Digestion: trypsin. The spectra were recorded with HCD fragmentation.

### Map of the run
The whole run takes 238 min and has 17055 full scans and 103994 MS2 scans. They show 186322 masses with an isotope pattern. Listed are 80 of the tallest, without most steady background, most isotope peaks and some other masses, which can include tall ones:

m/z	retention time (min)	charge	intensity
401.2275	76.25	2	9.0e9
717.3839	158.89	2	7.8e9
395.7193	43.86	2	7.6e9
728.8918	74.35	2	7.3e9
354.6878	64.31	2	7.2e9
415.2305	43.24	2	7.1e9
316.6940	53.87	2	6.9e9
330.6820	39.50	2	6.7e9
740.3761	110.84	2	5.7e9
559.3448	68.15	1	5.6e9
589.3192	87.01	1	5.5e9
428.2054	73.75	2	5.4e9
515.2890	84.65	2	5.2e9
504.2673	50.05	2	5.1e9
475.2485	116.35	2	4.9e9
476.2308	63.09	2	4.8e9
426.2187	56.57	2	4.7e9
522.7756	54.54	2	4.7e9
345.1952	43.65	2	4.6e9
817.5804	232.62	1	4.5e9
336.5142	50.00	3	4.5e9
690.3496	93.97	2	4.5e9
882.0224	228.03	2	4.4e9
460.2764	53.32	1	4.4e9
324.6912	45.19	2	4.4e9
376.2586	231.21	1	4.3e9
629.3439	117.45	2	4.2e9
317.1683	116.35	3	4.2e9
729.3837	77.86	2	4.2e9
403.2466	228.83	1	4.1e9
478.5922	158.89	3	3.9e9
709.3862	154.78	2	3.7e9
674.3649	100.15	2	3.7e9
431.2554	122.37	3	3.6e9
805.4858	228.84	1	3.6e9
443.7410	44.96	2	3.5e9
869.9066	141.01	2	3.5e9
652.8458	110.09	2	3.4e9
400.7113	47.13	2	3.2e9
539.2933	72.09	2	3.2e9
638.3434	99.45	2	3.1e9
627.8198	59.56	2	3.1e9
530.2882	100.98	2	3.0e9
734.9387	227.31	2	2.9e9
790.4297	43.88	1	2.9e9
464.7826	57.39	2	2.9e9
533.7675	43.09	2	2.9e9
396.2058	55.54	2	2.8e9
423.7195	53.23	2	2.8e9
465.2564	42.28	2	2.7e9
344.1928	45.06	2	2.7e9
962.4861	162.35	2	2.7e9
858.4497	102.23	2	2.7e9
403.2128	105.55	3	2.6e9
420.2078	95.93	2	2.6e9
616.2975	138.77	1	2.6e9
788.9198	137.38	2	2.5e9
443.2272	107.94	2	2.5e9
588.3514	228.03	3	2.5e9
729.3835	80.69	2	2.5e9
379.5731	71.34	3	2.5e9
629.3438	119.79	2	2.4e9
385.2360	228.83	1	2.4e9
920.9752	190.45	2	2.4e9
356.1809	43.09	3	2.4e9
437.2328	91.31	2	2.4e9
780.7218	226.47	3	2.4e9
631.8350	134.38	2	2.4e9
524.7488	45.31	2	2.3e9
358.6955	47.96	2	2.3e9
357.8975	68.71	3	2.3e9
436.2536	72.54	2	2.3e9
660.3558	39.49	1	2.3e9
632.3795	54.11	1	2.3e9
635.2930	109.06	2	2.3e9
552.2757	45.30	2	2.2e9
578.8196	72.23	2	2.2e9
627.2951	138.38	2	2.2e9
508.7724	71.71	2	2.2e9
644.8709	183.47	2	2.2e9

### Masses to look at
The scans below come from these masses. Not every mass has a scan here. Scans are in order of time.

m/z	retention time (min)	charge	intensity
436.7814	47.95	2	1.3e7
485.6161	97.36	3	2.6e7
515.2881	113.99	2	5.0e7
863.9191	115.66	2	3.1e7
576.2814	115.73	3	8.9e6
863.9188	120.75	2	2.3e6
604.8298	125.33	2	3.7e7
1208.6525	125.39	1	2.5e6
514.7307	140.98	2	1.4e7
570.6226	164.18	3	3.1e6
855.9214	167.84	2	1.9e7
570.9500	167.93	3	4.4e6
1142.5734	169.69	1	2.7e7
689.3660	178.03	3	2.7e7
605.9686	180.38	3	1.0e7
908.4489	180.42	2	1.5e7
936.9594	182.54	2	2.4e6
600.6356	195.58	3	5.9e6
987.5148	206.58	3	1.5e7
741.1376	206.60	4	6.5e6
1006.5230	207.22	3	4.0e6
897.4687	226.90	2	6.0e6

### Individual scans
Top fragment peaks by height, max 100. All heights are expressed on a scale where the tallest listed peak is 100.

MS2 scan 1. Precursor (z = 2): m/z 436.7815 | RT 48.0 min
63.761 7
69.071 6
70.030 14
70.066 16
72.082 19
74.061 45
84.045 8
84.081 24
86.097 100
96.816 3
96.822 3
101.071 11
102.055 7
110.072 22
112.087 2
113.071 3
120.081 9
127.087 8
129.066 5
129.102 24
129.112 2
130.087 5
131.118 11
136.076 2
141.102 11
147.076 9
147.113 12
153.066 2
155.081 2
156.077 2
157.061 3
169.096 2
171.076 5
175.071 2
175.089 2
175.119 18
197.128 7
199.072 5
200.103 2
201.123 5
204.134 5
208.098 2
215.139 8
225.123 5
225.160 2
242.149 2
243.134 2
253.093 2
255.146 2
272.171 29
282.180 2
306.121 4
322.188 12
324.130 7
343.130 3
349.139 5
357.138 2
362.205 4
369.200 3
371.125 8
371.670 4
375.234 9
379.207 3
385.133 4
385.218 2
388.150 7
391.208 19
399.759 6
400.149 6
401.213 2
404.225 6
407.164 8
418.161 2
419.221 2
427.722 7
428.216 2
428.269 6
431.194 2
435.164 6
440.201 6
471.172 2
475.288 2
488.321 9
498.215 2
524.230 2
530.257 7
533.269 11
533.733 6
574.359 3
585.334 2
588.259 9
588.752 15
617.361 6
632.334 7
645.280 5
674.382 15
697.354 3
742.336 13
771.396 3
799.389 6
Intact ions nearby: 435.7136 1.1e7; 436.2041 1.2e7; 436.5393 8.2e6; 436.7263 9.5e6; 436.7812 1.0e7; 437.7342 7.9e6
Proposed peptide: LTGILSLR
Certainty: long shot, 25%
Other possibilities: n/a
Fragment assignments:
y1 +R: 175.119
y3 +SL: 375.234
y4 +L: 488.321
b2 +LT: 215.139
b2-H2O: 197.128
precursor-NH3²⁺: 428.269
imm. T: 74.061
imm. L/I: 86.097
imm. R-NH3: 112.087
Likely co-fragmented peptide: IQADHPDEEPR (3+), giving b2 242.149, y2 272.171, y3 401.213, b4 428.216, y4 530.257, y5 645.280, y6 742.336

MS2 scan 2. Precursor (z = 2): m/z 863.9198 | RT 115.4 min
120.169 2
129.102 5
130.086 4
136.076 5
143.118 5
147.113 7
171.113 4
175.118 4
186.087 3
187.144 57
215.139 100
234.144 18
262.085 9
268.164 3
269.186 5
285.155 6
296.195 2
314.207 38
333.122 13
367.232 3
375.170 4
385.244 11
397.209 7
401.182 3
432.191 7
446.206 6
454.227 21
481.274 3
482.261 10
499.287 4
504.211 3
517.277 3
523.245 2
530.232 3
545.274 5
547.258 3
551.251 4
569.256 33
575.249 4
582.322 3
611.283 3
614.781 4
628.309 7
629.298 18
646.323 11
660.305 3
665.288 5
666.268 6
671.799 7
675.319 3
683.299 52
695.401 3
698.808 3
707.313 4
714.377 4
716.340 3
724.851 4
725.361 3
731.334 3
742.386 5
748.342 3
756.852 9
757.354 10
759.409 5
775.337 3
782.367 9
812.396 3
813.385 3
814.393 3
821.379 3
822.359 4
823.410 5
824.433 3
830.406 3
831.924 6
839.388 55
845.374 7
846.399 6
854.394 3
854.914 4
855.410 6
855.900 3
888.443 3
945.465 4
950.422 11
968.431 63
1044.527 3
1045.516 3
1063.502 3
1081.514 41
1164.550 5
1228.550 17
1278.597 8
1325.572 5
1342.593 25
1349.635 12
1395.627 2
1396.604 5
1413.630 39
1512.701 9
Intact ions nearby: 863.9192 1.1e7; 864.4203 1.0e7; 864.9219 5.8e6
Proposed peptide: TLVANM(+15.99)IEGVNN(+0.98)GYSK
Certainty: near certain, 99%
Other possibilities: n/a
Fragment assignments:
y1 +K: 147.113
y2 +S: 234.144
y3 +Y: 397.209
y4 +G: 454.227
y5 +N(+0.98): 569.256
y6 +N: 683.299
y7 +V: 782.367
y8 +G: 839.388
y9 +E: 968.431
y10 +I: 1081.514
y11 +M(+15.99): 1228.550
y11²⁺: 614.781
y12 +N: 1342.593
y12²⁺: 671.799
y13 +A: 1413.630
y13²⁺: 707.313
y14 +V: 1512.701
y14²⁺: 756.852
b2 +TL: 215.139
b3 +V: 314.207
b4 +A: 385.244
b5 +N: 499.287
b6 +M(+15.99): 646.323
b7 +I: 759.409
b8 +E: 888.443
b9 +G: 945.465
y1-H2O: 129.102
y1-NH3: 130.086
y5-H2O: 551.251
y6-H2O: 665.288
y6-NH3: 666.268
y8-H2O: 821.379
y8-NH3: 822.359
y9-H2O: 950.422
y10-H2O: 1063.502
y11-CH4SO: 1164.550
y12-CH4SO: 1278.597
y12-NH3: 1325.572
y13-CH4SO: 1349.635
y13-H2O: 1395.627
y13-NH3: 1396.604
y13-CH4SO²⁺: 675.319
y13-NH3²⁺: 698.808
y14-CH4SO²⁺: 724.851
y14-NH3²⁺: 748.342
b3-H2O: 296.195
b4-H2O: 367.232
b5-H2O: 481.274
b5-NH3: 482.261
b6-CH4SO: 582.322
b6-H2O: 628.309
b6-NH3: 629.298
b7-NH3: 742.386
a2: 187.144
precursor-CH4SO²⁺: 831.924
precursor-H2O²⁺: 854.914
precursor-NH3²⁺: 855.410
int VA-CO: 143.118
int VA: 171.113
int AN: 186.087
int NM(+15.99): 262.085
int VAN: 285.155
int ANM(+15.99): 333.122
int NM(+15.99)I: 375.170
int VANM(+15.99): 432.191
int ANM(+15.99)I: 446.206
int NM(+15.99)IE: 504.211
imm. Y: 136.076
y14²⁺+i: 757.354

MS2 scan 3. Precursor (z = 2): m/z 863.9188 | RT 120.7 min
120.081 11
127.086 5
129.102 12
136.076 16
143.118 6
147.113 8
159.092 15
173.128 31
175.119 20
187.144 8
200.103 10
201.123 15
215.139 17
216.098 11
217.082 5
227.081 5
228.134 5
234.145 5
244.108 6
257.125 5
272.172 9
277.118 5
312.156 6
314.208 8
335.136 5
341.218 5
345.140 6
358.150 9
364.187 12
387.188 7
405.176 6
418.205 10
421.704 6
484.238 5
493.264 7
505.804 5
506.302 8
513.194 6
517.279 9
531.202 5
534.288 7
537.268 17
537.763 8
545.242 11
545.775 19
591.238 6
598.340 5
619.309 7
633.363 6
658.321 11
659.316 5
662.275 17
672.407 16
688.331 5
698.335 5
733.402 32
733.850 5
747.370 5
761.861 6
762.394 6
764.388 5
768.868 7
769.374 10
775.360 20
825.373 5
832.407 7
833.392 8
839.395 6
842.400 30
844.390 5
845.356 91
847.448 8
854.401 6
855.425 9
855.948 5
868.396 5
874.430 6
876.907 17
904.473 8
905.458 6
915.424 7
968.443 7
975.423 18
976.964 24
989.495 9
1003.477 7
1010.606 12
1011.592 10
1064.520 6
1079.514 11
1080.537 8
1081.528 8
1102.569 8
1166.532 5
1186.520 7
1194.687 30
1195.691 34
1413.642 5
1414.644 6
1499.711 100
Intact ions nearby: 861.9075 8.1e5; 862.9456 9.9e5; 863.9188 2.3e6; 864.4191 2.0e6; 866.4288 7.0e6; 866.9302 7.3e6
The same precursor as scan 2, but 5 min later. Recurring here: that scan's b2, b3, y1, y2, y8, y9, y10 and y13.
Proposed peptide: TLVANM(+15.99)IEGVNN(+0.98)GYSK
Certainty: likely, 65%
Other possibilities: TLVANM(+15.99)IEGVN(+0.98)NGYSK (long shot, 10%)
Localization is not certain.
Fragment assignments for the leading candidate:
y1 +K: 147.113
y2 +S: 234.145
y8: 839.395
y9 +E: 968.443
y10 +I: 1081.528
y13 +ANM(+15.99): 1413.642
b2 +TL: 215.139
b3 +V: 314.208
y1-H2O: 129.102
a2: 187.144
imm. Y: 136.076
y13+i: 1414.644

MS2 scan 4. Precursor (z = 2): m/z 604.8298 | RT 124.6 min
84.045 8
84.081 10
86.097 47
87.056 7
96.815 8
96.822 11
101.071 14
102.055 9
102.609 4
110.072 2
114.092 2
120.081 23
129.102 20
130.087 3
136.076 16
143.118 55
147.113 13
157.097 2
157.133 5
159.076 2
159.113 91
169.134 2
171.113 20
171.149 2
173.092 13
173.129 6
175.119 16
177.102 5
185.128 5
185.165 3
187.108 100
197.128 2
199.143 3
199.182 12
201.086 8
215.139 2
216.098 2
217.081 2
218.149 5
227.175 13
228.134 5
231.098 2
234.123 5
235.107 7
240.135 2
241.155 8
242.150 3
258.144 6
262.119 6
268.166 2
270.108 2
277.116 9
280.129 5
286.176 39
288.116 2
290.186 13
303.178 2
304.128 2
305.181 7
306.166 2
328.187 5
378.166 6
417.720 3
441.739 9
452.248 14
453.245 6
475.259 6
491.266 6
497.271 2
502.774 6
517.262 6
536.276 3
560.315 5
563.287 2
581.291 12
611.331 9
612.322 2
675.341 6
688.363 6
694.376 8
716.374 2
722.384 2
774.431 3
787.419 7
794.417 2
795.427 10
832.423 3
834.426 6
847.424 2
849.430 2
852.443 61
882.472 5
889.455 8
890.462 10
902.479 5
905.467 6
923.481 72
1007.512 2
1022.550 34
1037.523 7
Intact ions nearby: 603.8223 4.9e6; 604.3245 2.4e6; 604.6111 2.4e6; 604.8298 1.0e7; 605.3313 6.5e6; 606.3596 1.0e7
Proposed peptide: SVVAGTIEFSAK
Certainty: near certain, 99%
Other possibilities: n/a
Fragment assignments:
y1 +K: 147.113
y2 +A: 218.149
y3 +S: 305.181
y4 +F: 452.248
y5 +E: 581.291
y6 +I: 694.376
y7 +T: 795.427
y8 +G: 852.443
y9 +A: 923.481
y10 +V: 1022.550
b2 +SV: 187.108
b3 +V: 286.176
y1-H2O: 129.102
y1-NH3: 130.087
y5-H2O: 563.287
y8-H2O: 834.426
y8-H2O²⁺: 417.720
y9-H2O: 905.467
y10-H2O²⁺: 502.774
b3-H2O: 268.166
b6-H2O: 497.271
a2: 159.113
int VA-CO: 143.118
int GT: 159.076
int VA: 171.113
int VV-CO: 171.149
int TI-H2O: 197.128
int VV: 199.143
int TI: 215.139
int VAG: 228.134
int FS: 235.107
int EF: 277.116
imm. E-H2O: 84.045
imm. K-NH3: 84.081
imm. L/I: 86.097
imm. E: 102.055
imm. F: 120.081

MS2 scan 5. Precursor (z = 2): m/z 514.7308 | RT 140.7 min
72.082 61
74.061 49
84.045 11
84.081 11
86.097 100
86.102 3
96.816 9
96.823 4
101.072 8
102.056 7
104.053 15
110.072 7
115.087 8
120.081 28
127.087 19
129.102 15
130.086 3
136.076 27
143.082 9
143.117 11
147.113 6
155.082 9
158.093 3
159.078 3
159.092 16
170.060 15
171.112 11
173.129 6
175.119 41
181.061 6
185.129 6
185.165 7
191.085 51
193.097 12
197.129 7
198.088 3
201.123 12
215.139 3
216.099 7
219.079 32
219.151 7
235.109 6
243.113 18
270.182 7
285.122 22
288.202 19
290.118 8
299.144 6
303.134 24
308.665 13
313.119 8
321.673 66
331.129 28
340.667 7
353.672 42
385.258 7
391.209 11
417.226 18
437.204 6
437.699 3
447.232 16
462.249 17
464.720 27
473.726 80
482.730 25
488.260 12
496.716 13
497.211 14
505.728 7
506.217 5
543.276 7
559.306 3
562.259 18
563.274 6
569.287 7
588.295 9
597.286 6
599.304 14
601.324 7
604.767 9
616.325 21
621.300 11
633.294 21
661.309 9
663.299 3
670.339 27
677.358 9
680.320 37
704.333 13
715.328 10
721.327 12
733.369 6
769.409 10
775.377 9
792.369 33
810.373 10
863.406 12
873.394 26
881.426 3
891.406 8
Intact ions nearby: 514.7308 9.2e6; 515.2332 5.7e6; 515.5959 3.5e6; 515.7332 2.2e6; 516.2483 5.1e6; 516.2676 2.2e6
Proposed peptide: none found

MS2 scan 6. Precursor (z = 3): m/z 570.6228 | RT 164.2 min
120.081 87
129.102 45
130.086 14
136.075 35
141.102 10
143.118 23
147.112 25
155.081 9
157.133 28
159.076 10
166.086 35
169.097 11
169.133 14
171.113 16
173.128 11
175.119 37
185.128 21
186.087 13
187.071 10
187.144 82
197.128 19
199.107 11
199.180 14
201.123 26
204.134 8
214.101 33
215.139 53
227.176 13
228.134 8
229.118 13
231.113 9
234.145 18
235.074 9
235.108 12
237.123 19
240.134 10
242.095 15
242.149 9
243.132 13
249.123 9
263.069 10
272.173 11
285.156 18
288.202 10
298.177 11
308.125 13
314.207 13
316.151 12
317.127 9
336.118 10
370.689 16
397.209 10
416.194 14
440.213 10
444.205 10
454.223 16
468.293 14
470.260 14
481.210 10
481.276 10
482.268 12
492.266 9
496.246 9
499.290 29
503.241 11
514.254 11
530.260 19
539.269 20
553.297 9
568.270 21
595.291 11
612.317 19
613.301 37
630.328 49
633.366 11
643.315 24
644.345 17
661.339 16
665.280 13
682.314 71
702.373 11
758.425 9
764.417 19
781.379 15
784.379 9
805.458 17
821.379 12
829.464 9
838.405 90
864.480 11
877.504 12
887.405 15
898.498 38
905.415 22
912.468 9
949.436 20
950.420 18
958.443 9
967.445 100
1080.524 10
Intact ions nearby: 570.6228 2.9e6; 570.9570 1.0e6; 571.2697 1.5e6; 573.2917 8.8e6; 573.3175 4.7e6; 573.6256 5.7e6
Against scan 2, this peptide measures about 16.98 Da lighter. Shared peaks include that scan's b2, b3, b5, y1, y2, y3 and y4.
Proposed peptide: TLVANMIEGVNNGYSK
Certainty: near certain, 99%
Other possibilities: n/a
Fragment assignments:
y1 +K: 147.112
y2 +S: 234.145
y3 +Y: 397.209
y3²⁺: 199.107
y4 +G: 454.223
y5 +N: 568.270
y6 +N: 682.314
y7 +V: 781.379
y8 +G: 838.405
y9 +E: 967.445
y10 +I: 1080.524
b2 +TL: 215.139
b3 +V: 314.207
b5 +AN: 499.290
b6 +M: 630.328
y1-H2O: 129.102
y1-NH3: 130.086
y6-NH3: 665.280
y8-NH3: 821.379
y9-H2O: 949.436
y9-NH3: 950.420
b2-H2O: 197.128
b5-H2O: 481.276
b6-H2O: 612.317
b6-NH3: 613.301
a2: 187.144
int VA-CO: 143.118
int EG-CO: 159.076
int VA: 171.113
int AN: 186.087
int EG: 187.071
int IE: 243.132
int VAN: 285.156
int GYS: 308.125
int ANM: 317.127
int VANM: 416.194
imm. Y: 136.075

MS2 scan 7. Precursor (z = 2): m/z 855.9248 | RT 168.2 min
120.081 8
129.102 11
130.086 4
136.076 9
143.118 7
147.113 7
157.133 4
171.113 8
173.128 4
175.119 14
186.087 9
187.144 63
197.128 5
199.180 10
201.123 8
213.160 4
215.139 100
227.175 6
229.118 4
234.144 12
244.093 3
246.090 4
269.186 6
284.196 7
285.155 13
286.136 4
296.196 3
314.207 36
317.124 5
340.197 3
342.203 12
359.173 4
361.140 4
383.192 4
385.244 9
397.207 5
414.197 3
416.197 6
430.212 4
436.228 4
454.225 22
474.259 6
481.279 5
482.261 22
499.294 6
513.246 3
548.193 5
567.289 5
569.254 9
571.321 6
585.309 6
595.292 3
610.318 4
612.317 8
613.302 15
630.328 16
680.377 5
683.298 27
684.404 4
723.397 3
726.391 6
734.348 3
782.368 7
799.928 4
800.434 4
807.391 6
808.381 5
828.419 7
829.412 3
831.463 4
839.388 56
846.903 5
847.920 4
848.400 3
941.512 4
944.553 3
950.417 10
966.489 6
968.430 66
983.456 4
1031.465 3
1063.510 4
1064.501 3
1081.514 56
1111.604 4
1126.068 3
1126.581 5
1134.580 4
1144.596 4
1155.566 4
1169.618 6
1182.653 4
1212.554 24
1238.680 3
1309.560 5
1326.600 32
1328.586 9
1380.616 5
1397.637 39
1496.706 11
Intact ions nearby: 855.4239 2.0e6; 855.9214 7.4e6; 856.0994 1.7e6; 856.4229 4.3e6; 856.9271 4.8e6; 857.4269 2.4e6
Compared with scan 6, the neutral mass is about 0.99 Da heavier. Shared peaks include scan 6's b2, b3, b6, y1, y2, y3 and y4. Moved by the same mass: that scan's y5 to 569.254, y6 to 683.298, y7 to 782.368, y8 to 839.388, y9 to 968.430.
Proposed peptide: TLVANMIEGVNN(+0.98)GYSK
Certainty: near certain, 99%
Other possibilities: n/a
Fragment assignments:
y1 +K: 147.113
y2 +S: 234.144
y3 +Y: 397.207
y4 +G: 454.225
y5 +N(+0.98): 569.254
y6 +N: 683.298
y7 +V: 782.368
y8 +G: 839.388
y9 +E: 968.430
y10 +I: 1081.514
y11 +M: 1212.554
y12 +N: 1326.600
y13 +A: 1397.637
y14 +V: 1496.706
b2 +TL: 215.139
b3 +V: 314.207
b4 +A: 385.244
b6 +NM: 630.328
y1-H2O: 129.102
y1-NH3: 130.086
y9-H2O: 950.417
y10-H2O: 1063.510
y12-NH3: 1309.560
y13-NH3: 1380.616
b2-H2O: 197.128
b3-H2O: 296.196
b5-H2O: 481.279
b5-NH3: 482.261
b6-H2O: 612.317
b6-NH3: 613.302
b7-NH3: 726.391
a2: 187.144
int VA-CO: 143.118
int VA: 171.113
int AN: 186.087
int LV: 213.160
int NM: 246.090
int LVA: 284.196
int VAN: 285.155
int NMI: 359.173
int VANM: 416.197
int ANMI: 430.212
imm. Y: 136.076

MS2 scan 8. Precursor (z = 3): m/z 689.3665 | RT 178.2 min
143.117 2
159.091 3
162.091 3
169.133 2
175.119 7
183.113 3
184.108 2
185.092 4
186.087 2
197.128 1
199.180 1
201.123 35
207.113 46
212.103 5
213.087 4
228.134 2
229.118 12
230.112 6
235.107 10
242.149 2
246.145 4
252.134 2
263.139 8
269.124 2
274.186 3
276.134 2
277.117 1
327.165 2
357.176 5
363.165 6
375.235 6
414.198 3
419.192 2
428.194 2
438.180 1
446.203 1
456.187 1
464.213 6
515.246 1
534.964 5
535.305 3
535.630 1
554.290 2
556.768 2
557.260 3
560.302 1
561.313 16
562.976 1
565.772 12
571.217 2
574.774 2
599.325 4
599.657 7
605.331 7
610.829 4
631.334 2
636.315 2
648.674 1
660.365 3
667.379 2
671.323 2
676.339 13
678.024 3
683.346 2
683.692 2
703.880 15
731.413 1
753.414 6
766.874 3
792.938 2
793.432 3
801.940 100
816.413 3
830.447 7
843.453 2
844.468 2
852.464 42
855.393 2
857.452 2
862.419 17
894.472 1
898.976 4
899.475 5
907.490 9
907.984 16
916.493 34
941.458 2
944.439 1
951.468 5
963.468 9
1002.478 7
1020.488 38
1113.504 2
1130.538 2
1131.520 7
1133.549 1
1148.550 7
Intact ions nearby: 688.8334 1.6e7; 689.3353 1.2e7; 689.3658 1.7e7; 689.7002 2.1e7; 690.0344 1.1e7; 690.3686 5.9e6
Proposed peptide: SFQTPVSVLRPFNTYGPR
Certainty: near certain, 99%
Other possibilities: n/a
Fragment assignments:
y1 +R: 175.119
y8: 951.468
y9²⁺ +R: 554.290
y10²⁺ +L: 610.829
y11²⁺ +V: 660.365
y12²⁺ +S: 703.880
y13²⁺ +V: 753.414
y14²⁺ +P: 801.940
y15²⁺ +T: 852.464
y16²⁺ +Q: 916.493
b2 +SF: 235.107
b3 +Q: 363.165
b4 +T: 464.213
y14-H2O²⁺: 792.938
y14-NH3²⁺: 793.432
y15-H2O²⁺: 843.453
y16-H2O²⁺: 907.490
y16-NH3²⁺: 907.984
b4-H2O: 446.203
a2: 207.113
precursor-NH3³⁺: 683.692
int PV-CO: 169.133
int PV: 197.128
int QT-H2O: 212.103
int QT: 230.112
int FQ: 276.134
int QTP: 327.165
int TYGP: 419.192

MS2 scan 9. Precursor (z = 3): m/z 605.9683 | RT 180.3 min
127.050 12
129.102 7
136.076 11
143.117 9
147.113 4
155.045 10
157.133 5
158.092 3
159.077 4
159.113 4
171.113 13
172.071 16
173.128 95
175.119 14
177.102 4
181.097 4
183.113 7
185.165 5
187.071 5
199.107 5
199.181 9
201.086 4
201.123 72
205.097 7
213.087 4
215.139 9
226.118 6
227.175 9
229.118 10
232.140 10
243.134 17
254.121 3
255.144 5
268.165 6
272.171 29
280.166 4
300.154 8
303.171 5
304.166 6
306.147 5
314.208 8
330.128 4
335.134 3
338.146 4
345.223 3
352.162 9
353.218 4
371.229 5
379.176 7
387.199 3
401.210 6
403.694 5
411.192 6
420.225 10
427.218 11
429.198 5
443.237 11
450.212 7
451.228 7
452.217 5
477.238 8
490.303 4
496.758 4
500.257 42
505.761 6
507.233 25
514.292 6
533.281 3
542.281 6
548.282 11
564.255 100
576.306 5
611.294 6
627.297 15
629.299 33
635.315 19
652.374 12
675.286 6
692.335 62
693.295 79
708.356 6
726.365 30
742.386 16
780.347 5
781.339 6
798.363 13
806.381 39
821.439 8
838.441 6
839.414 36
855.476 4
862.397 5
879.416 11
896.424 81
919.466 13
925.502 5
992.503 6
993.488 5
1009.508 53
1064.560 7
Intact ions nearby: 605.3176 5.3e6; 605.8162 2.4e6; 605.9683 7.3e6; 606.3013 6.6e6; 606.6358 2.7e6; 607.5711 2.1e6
Proposed peptide: GNPTVEAEVLLEGGAM(+15.99)GR
Certainty: near certain, 99%
Other possibilities: n/a
Fragment assignments:
y1 +R: 175.119
y2 +G: 232.140
y3 +M(+15.99): 379.176
y4 +A: 450.212
y5 +G: 507.233
y5²⁺: 254.121
y6 +G: 564.255
y7 +E: 693.295
y8 +L: 806.381
y8²⁺: 403.694
y9 +L: 919.466
b2 +GN: 172.071
b8: 798.363
y1-NH3: 158.092
y5-CH4SO: 443.237
y6-CH4SO: 500.257
y7-CH4SO: 629.299
y7-H2O: 675.286
y7-H2O²⁺: 338.146
y8-CH4SO: 742.386
b2-NH3: 155.045
b4-H2O: 352.162
b5-H2O: 451.228
b5-NH3: 452.217
b8-H2O: 780.347
b8-NH3: 781.339
b9-H2O: 879.416
b10-H2O: 992.503
b10-NH3: 993.488
int VEA: 300.154
int EAE: 330.128
int PTVE: 427.218
int VEAE: 429.198
int PTVEAE: 627.297

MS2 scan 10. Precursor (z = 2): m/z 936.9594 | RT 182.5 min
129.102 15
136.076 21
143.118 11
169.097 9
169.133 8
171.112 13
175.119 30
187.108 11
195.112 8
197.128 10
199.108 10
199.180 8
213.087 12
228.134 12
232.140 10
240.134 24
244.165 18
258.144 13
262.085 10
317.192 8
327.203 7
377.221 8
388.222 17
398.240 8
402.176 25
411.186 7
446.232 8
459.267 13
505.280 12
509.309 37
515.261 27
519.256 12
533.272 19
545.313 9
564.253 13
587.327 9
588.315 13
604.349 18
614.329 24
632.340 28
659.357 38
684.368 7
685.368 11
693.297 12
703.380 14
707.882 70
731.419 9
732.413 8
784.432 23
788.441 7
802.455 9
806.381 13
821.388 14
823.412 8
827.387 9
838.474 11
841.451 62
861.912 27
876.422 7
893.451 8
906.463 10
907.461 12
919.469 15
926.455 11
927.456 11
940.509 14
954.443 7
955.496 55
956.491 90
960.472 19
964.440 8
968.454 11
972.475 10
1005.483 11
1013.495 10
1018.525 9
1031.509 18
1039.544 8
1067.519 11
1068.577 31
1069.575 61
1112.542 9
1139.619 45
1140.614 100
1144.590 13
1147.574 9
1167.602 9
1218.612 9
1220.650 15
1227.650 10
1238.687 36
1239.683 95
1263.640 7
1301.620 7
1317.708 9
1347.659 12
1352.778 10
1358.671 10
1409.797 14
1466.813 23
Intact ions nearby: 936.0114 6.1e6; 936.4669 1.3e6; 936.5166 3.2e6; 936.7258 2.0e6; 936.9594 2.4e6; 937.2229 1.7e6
Proposed peptide: (+57.02)-GNPTVEAEVLLEGGAM(+15.99)GR
Certainty: toss-up, 40%
Other possibilities: n/a
Fragment assignments:
y1 +R: 175.119
y2 +G: 232.140
y6: 564.253
y7 +E: 693.297
y8 +L: 806.381
y9 +L: 919.469
y10 +V: 1018.525
y11 +E: 1147.574
y12 +A: 1218.612
y13 +E: 1347.659
b9: 954.443
a9: 926.455
a9+i: 927.456

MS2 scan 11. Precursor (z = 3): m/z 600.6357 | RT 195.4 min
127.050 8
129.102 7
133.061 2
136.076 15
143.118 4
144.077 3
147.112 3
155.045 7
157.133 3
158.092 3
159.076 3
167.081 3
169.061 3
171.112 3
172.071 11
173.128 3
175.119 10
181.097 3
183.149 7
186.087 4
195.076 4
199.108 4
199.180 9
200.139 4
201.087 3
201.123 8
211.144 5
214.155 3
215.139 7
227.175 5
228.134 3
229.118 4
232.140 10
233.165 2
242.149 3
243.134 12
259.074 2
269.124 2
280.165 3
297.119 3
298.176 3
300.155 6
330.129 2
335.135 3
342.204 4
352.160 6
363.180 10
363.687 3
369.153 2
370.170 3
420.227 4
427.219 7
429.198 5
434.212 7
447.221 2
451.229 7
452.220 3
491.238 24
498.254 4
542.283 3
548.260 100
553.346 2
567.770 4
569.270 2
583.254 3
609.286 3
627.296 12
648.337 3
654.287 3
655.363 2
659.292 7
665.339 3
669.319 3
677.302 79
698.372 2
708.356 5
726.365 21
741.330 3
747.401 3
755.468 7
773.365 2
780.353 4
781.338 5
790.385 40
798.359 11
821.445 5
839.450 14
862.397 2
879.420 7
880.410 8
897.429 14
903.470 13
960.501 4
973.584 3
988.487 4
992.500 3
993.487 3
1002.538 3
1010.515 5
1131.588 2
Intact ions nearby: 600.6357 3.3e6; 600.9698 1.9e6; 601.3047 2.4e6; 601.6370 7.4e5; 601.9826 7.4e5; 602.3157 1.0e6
Relative to scan 9, this peptide measures about 16.00 Da lighter. The peaks in common include that scan's b2, b8, y1 and y2. Moved by the same mass: scan 9's y3 to 363.180, y5 to 491.238, y6 to 548.260, y7 to 677.302, y8 to 790.385.
Proposed peptide: GNPTVEAEVLLEGGAMGR
Certainty: near certain, 99%
Other possibilities: n/a
Fragment assignments:
y1 +R: 175.119
y2 +G: 232.140
y3 +M: 363.180
y5 +GA: 491.238
y6 +G: 548.260
y7 +E: 677.302
y8 +L: 790.385
y9 +L: 903.470
y10 +V: 1002.538
y11 +E: 1131.588
b2 +GN: 172.071
b3 +P: 269.124
b4 +T: 370.170
b7 +VEA: 669.319
b8 +E: 798.359
b9 +V: 897.429
b10 +L: 1010.515
y1-NH3: 158.092
y7-H2O: 659.292
y8-NH3: 773.365
b2-NH3: 155.045
b4-H2O: 352.160
b5-H2O: 451.229
b8-H2O: 780.353
b8-NH3: 781.338
b9-H2O: 879.420
b9-NH3: 880.410
b10-H2O: 992.500
b10-NH3: 993.487
a2: 144.077
int PT-CO: 171.112
int TV-CO: 173.128
int PT-H2O: 181.097
int GGA: 186.087
int PT: 199.108
int LL-CO: 199.180
int EA: 201.087
int TV: 201.123
int LE-CO: 215.139
int LL: 227.175
int VE: 229.118
int LE: 243.134
int PTV-H2O: 280.165
int PTV: 298.176
int VEA: 300.155
int EAE: 330.129
int EVL: 342.204
int PTVE: 427.219
int VEAE: 429.198
int PTVEA: 498.254
int PTVEAE: 627.296

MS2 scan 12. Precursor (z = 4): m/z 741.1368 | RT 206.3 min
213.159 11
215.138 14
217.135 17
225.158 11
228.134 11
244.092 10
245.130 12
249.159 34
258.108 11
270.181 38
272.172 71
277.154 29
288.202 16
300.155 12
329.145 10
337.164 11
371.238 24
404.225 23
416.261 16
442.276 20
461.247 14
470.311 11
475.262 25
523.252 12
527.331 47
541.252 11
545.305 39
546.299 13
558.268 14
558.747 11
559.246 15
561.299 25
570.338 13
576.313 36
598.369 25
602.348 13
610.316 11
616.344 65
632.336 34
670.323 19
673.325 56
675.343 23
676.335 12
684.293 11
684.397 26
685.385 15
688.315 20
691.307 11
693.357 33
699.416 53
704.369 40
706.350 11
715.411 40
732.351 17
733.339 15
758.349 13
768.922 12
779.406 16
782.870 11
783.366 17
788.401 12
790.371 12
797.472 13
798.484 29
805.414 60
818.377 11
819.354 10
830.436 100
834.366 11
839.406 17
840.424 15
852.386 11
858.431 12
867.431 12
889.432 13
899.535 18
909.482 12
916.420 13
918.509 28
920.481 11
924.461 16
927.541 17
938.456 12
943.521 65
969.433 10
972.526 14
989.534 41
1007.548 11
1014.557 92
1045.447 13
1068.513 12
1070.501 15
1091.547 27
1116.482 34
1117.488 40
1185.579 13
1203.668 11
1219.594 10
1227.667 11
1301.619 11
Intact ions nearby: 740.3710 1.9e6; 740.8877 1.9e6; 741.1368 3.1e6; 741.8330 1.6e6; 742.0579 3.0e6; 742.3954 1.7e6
Proposed peptide: GLVLTPHLGASTEEAQENVAIDVAEQIR selected as M+1
Certainty: very likely, 90%
Other possibilities: n/a
Fragment assignments:
y2 +IR: 288.202
y3 +Q: 416.261
y4 +E: 545.305
y5 +A: 616.344
y6 +V: 715.411
y7 +D: 830.436
y8 +I: 943.521
y9 +A: 1014.557
y11 +NV: 1227.667
b3 +GLV: 270.181
b17²⁺: 867.431
b18²⁺ +N: 924.461
b17-H2O²⁺: 858.431
int AID: 300.155
int EAQ: 329.145

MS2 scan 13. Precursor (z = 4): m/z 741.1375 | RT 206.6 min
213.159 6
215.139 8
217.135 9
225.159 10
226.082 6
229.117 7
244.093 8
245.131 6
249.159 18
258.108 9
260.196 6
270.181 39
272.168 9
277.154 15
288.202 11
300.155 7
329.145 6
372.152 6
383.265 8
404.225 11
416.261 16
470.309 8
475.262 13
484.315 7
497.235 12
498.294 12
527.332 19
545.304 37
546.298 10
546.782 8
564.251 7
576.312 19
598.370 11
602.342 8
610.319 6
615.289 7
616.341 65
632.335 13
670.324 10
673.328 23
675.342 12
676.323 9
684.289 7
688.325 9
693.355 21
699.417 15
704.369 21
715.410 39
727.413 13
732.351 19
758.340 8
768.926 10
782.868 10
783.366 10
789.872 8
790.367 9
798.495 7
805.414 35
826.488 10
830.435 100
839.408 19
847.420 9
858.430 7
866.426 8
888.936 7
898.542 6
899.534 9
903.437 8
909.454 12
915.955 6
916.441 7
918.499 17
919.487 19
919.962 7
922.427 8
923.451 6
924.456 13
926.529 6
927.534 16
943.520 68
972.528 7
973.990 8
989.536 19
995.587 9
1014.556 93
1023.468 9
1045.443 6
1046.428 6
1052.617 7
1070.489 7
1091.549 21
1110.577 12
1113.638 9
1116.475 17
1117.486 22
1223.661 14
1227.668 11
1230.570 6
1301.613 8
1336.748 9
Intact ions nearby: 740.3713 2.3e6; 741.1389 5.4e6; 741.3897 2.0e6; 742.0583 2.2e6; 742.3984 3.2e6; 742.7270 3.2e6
Proposed peptide: GLVLTPHLGASTEEAQENVAIDVAEQIR selected as M+1
Certainty: very likely, 90%
Other possibilities: n/a
Fragment assignments:
y2 +IR: 288.202
y3 +Q: 416.261
y4 +E: 545.304
y5 +A: 616.341
y6 +V: 715.410
y7 +D: 830.435
y8 +I: 943.520
y9 +A: 1014.556
y11 +NV: 1227.668
b3 +GLV: 270.181
b4 +L: 383.265
b5 +T: 484.315
b18²⁺: 924.456
b19²⁺ +V: 973.990
b17-H2O²⁺: 858.430
int AID: 300.155
int EAQ: 329.145
int QEN: 372.152

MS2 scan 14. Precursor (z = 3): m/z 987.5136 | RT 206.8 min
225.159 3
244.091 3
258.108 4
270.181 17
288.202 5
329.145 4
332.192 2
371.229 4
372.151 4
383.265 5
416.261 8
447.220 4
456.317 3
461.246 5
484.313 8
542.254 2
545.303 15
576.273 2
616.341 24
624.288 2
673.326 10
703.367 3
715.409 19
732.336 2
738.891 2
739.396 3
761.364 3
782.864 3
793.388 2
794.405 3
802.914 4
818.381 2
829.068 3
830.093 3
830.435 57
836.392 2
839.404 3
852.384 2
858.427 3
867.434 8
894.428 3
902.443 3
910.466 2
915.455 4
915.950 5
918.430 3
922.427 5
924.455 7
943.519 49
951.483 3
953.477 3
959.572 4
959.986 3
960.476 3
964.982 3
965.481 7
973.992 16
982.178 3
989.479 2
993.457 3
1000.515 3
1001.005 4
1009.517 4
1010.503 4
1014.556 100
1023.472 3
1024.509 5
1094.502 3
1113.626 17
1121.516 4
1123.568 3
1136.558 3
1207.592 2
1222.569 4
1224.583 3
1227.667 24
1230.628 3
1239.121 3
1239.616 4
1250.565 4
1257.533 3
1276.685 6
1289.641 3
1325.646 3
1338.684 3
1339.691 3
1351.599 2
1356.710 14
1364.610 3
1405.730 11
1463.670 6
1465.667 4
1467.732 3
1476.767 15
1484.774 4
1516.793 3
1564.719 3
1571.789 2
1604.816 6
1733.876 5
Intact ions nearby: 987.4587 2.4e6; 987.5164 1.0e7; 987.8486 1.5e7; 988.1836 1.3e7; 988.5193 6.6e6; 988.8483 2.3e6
Proposed peptide: GLVLTPHLGASTEEAQENVAIDVAEQIR
Certainty: near certain, 99%
Other possibilities: n/a
Fragment assignments:
y2 +IR: 288.202
y3 +Q: 416.261
y4 +E: 545.303
y5 +A: 616.341
y6 +V: 715.409
y7 +D: 830.435
y8 +I: 943.519
y9 +A: 1014.556
y10 +V: 1113.626
y11 +N: 1227.667
y12 +E: 1356.710
y13 +Q: 1484.774
y23²⁺: 1239.121
y24²⁺ +T: 1289.641
b3 +GLV: 270.181
b4 +L: 383.265
b5 +T: 484.313
b10: 959.572
b13 +STE: 1276.685
b14 +E: 1405.730
b14²⁺: 703.367
b15 +A: 1476.767
b15²⁺: 738.891
b16 +Q: 1604.816
b16²⁺: 802.914
b17 +E: 1733.876
b17²⁺: 867.434
b18²⁺ +N: 924.455
b19²⁺ +V: 973.992
b20²⁺ +A: 1009.517
b22²⁺ +ID: 1123.568
y12-NH3: 1339.691
y13-NH3: 1467.732
b16-NH3²⁺: 794.405
b17-H2O²⁺: 858.427
b18-H2O²⁺: 915.455
b18-NH3²⁺: 915.950
b19-H2O²⁺: 964.982
b19-NH3²⁺: 965.481
b20-H2O²⁺: 1000.515
b20-NH3²⁺: 1001.005
a5: 456.317
int EN: 244.091
int QE: 258.108
int EAQ: 329.145
int QEN: 372.151
b15²⁺+i: 739.396
y23²⁺+i: 1239.616

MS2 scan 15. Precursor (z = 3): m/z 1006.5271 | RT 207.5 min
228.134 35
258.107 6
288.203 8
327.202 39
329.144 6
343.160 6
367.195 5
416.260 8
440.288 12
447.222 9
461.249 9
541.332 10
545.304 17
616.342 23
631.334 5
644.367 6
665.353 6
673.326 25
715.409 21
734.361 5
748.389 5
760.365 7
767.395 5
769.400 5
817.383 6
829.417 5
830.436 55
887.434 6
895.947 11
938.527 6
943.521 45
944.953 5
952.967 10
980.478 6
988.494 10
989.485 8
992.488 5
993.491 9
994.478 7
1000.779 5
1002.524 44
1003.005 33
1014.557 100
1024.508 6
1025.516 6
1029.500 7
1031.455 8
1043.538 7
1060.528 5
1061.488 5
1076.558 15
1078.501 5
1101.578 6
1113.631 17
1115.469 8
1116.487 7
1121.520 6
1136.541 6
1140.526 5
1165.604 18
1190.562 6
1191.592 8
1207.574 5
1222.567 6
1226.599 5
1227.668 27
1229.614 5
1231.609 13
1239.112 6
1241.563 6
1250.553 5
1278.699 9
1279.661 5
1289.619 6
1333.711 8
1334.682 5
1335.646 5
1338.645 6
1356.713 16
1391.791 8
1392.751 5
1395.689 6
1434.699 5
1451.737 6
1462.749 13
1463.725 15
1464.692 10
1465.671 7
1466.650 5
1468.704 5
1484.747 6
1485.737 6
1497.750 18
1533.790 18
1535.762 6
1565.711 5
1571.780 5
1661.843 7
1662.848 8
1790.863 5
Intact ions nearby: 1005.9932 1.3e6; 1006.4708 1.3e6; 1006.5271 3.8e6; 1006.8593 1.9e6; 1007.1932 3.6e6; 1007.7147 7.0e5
Relative to scan 14, the neutral mass is about 57.04 Da heavier. The peaks in common include scan 14's y6, y7, y8, y9, y10, y11, y12 and y23²⁺. Moved by the same mass, divided by the ion's charge: that scan's b13 to 1333.711, b14 to 1462.749, b15 to 1533.790, b15²⁺ to 767.395, b16 to 1661.843.
Proposed peptide: (+57.02)-GLVLTPHLGASTEEAQENVAIDVAEQIR
Certainty: toss-up, 60%
Other possibilities: n/a
Fragment assignments:
y2 +IR: 288.203
y3 +Q: 416.260
y4 +E: 545.304
y5 +A: 616.342
y6 +V: 715.409
y7 +D: 830.436
y8 +I: 943.521
y9 +A: 1014.557
y10 +V: 1113.631
y11 +N: 1227.668
y12 +E: 1356.713
y23²⁺: 1239.112
b2 +(+57.02)-GL: 228.134
b3 +V: 327.202
b4 +L: 440.288
b5 +T: 541.332
b13: 1333.711
b14 +E: 1462.749
b15 +A: 1533.790
b15²⁺: 767.395
b16 +Q: 1661.843
b17²⁺ +E: 895.947
b18²⁺ +N: 952.967
y14-H2O²⁺: 769.400
y18-H2O²⁺: 992.488
b17-NH3²⁺: 887.434
b19-H2O²⁺: 993.491
b20-NH3²⁺: 1029.500
int QE: 258.107
int EAQ: 329.144
int ENV: 343.160
b16+i: 1662.848

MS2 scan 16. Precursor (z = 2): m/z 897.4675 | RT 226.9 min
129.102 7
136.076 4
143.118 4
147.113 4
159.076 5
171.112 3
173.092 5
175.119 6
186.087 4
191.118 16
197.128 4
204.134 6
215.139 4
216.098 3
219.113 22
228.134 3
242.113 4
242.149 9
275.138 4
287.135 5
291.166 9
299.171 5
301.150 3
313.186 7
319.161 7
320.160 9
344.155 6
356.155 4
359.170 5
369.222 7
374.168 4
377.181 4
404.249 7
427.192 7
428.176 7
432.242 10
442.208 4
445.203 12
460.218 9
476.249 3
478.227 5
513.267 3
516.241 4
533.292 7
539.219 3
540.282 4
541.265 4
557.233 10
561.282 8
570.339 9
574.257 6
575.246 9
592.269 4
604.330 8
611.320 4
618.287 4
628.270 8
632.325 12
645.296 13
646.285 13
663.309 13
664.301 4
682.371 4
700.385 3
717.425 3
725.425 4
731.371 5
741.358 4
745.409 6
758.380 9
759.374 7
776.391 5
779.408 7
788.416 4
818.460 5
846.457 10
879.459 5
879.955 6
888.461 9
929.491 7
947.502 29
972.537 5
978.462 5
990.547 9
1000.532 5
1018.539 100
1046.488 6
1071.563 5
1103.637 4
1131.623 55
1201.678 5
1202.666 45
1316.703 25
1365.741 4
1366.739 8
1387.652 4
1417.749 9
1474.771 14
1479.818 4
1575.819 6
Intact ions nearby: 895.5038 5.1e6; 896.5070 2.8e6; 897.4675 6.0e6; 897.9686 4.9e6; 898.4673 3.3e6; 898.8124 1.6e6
Proposed peptide: FATGTNAIATTLAELS(+27.99)GK
Certainty: likely, 70%
Other possibilities: FATGTNAIAT(+27.99)TLAELSGK (long shot, 10%); FATGTNAIATT(+27.99)LAELSGK (long shot, 5%)
Localization is not certain.
Fragment assignments for the leading candidate:
y1 +K: 147.113
y2 +G: 204.134
y3 +S(+27.99): 319.161
y4 +L: 432.242
y5 +E: 561.282
y6 +A: 632.325
y7 +L: 745.409
y8 +T: 846.457
y9 +T: 947.502
y10 +A: 1018.539
y11 +I: 1131.623
y12 +A: 1202.666
y13 +N: 1316.703
y14 +T: 1417.749
y15 +G: 1474.771
y16 +T: 1575.819
y16²⁺: 788.416
b2 +FA: 219.113
b3 +T: 320.160
b4 +G: 377.181
b5 +T: 478.227
b6 +N: 592.269
b7 +A: 663.309
b8 +I: 776.391
y1-H2O: 129.102
y3-H2O: 301.150
y9-H2O: 929.491
y10-H2O: 1000.532
y16-H2O²⁺: 779.408
b4-H2O: 359.170
b5-H2O: 460.218
b6-H2O: 574.257
b6-NH3: 575.246
b7-H2O: 645.296
b7-NH3: 646.285
b8-H2O: 758.380
a2: 191.118
precursor-H2O²⁺: 888.461
int TG: 159.076
int AT: 173.092
int NA: 186.087
int TL-H2O: 197.128
int TL: 215.139
int TN: 216.098
int TNA: 287.135
int NAI: 299.171
int GTNA: 344.155
int TGTN: 374.168

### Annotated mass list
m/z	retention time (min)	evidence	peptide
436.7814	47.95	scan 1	LTGILSLR (only a guess)
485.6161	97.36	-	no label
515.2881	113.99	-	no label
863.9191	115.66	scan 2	TLVANM(+15.99)IEGVNN(+0.98)GYSK
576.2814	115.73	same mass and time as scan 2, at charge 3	TLVANM(+15.99)IEGVNN(+0.98)GYSK
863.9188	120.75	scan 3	TLVANM(+15.99)IEGVNN(+0.98)GYSK (uncertain)
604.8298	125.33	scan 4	SVVAGTIEFSAK
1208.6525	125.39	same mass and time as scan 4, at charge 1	SVVAGTIEFSAK
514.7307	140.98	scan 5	no label
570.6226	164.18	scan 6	TLVANMIEGVNNGYSK
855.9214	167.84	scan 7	TLVANMIEGVNN(+0.98)GYSK
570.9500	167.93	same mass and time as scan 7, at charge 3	TLVANMIEGVNN(+0.98)GYSK
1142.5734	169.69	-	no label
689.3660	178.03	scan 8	SFQTPVSVLRPFNTYGPR
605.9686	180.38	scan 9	GNPTVEAEVLLEGGAM(+15.99)GR
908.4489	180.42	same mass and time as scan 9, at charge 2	GNPTVEAEVLLEGGAM(+15.99)GR
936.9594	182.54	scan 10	(+57.02)-GNPTVEAEVLLEGGAM(+15.99)GR (only a guess)
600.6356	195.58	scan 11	GNPTVEAEVLLEGGAMGR
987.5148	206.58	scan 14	GLVLTPHLGASTEEAQENVAIDVAEQIR
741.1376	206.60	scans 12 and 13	GLVLTPHLGASTEEAQENVAIDVAEQIR selected as M+1
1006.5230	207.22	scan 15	(+57.02)-GLVLTPHLGASTEEAQENVAIDVAEQIR (uncertain)
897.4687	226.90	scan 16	FATGTNAIATTLAELS(+27.99)GK (site uncertain)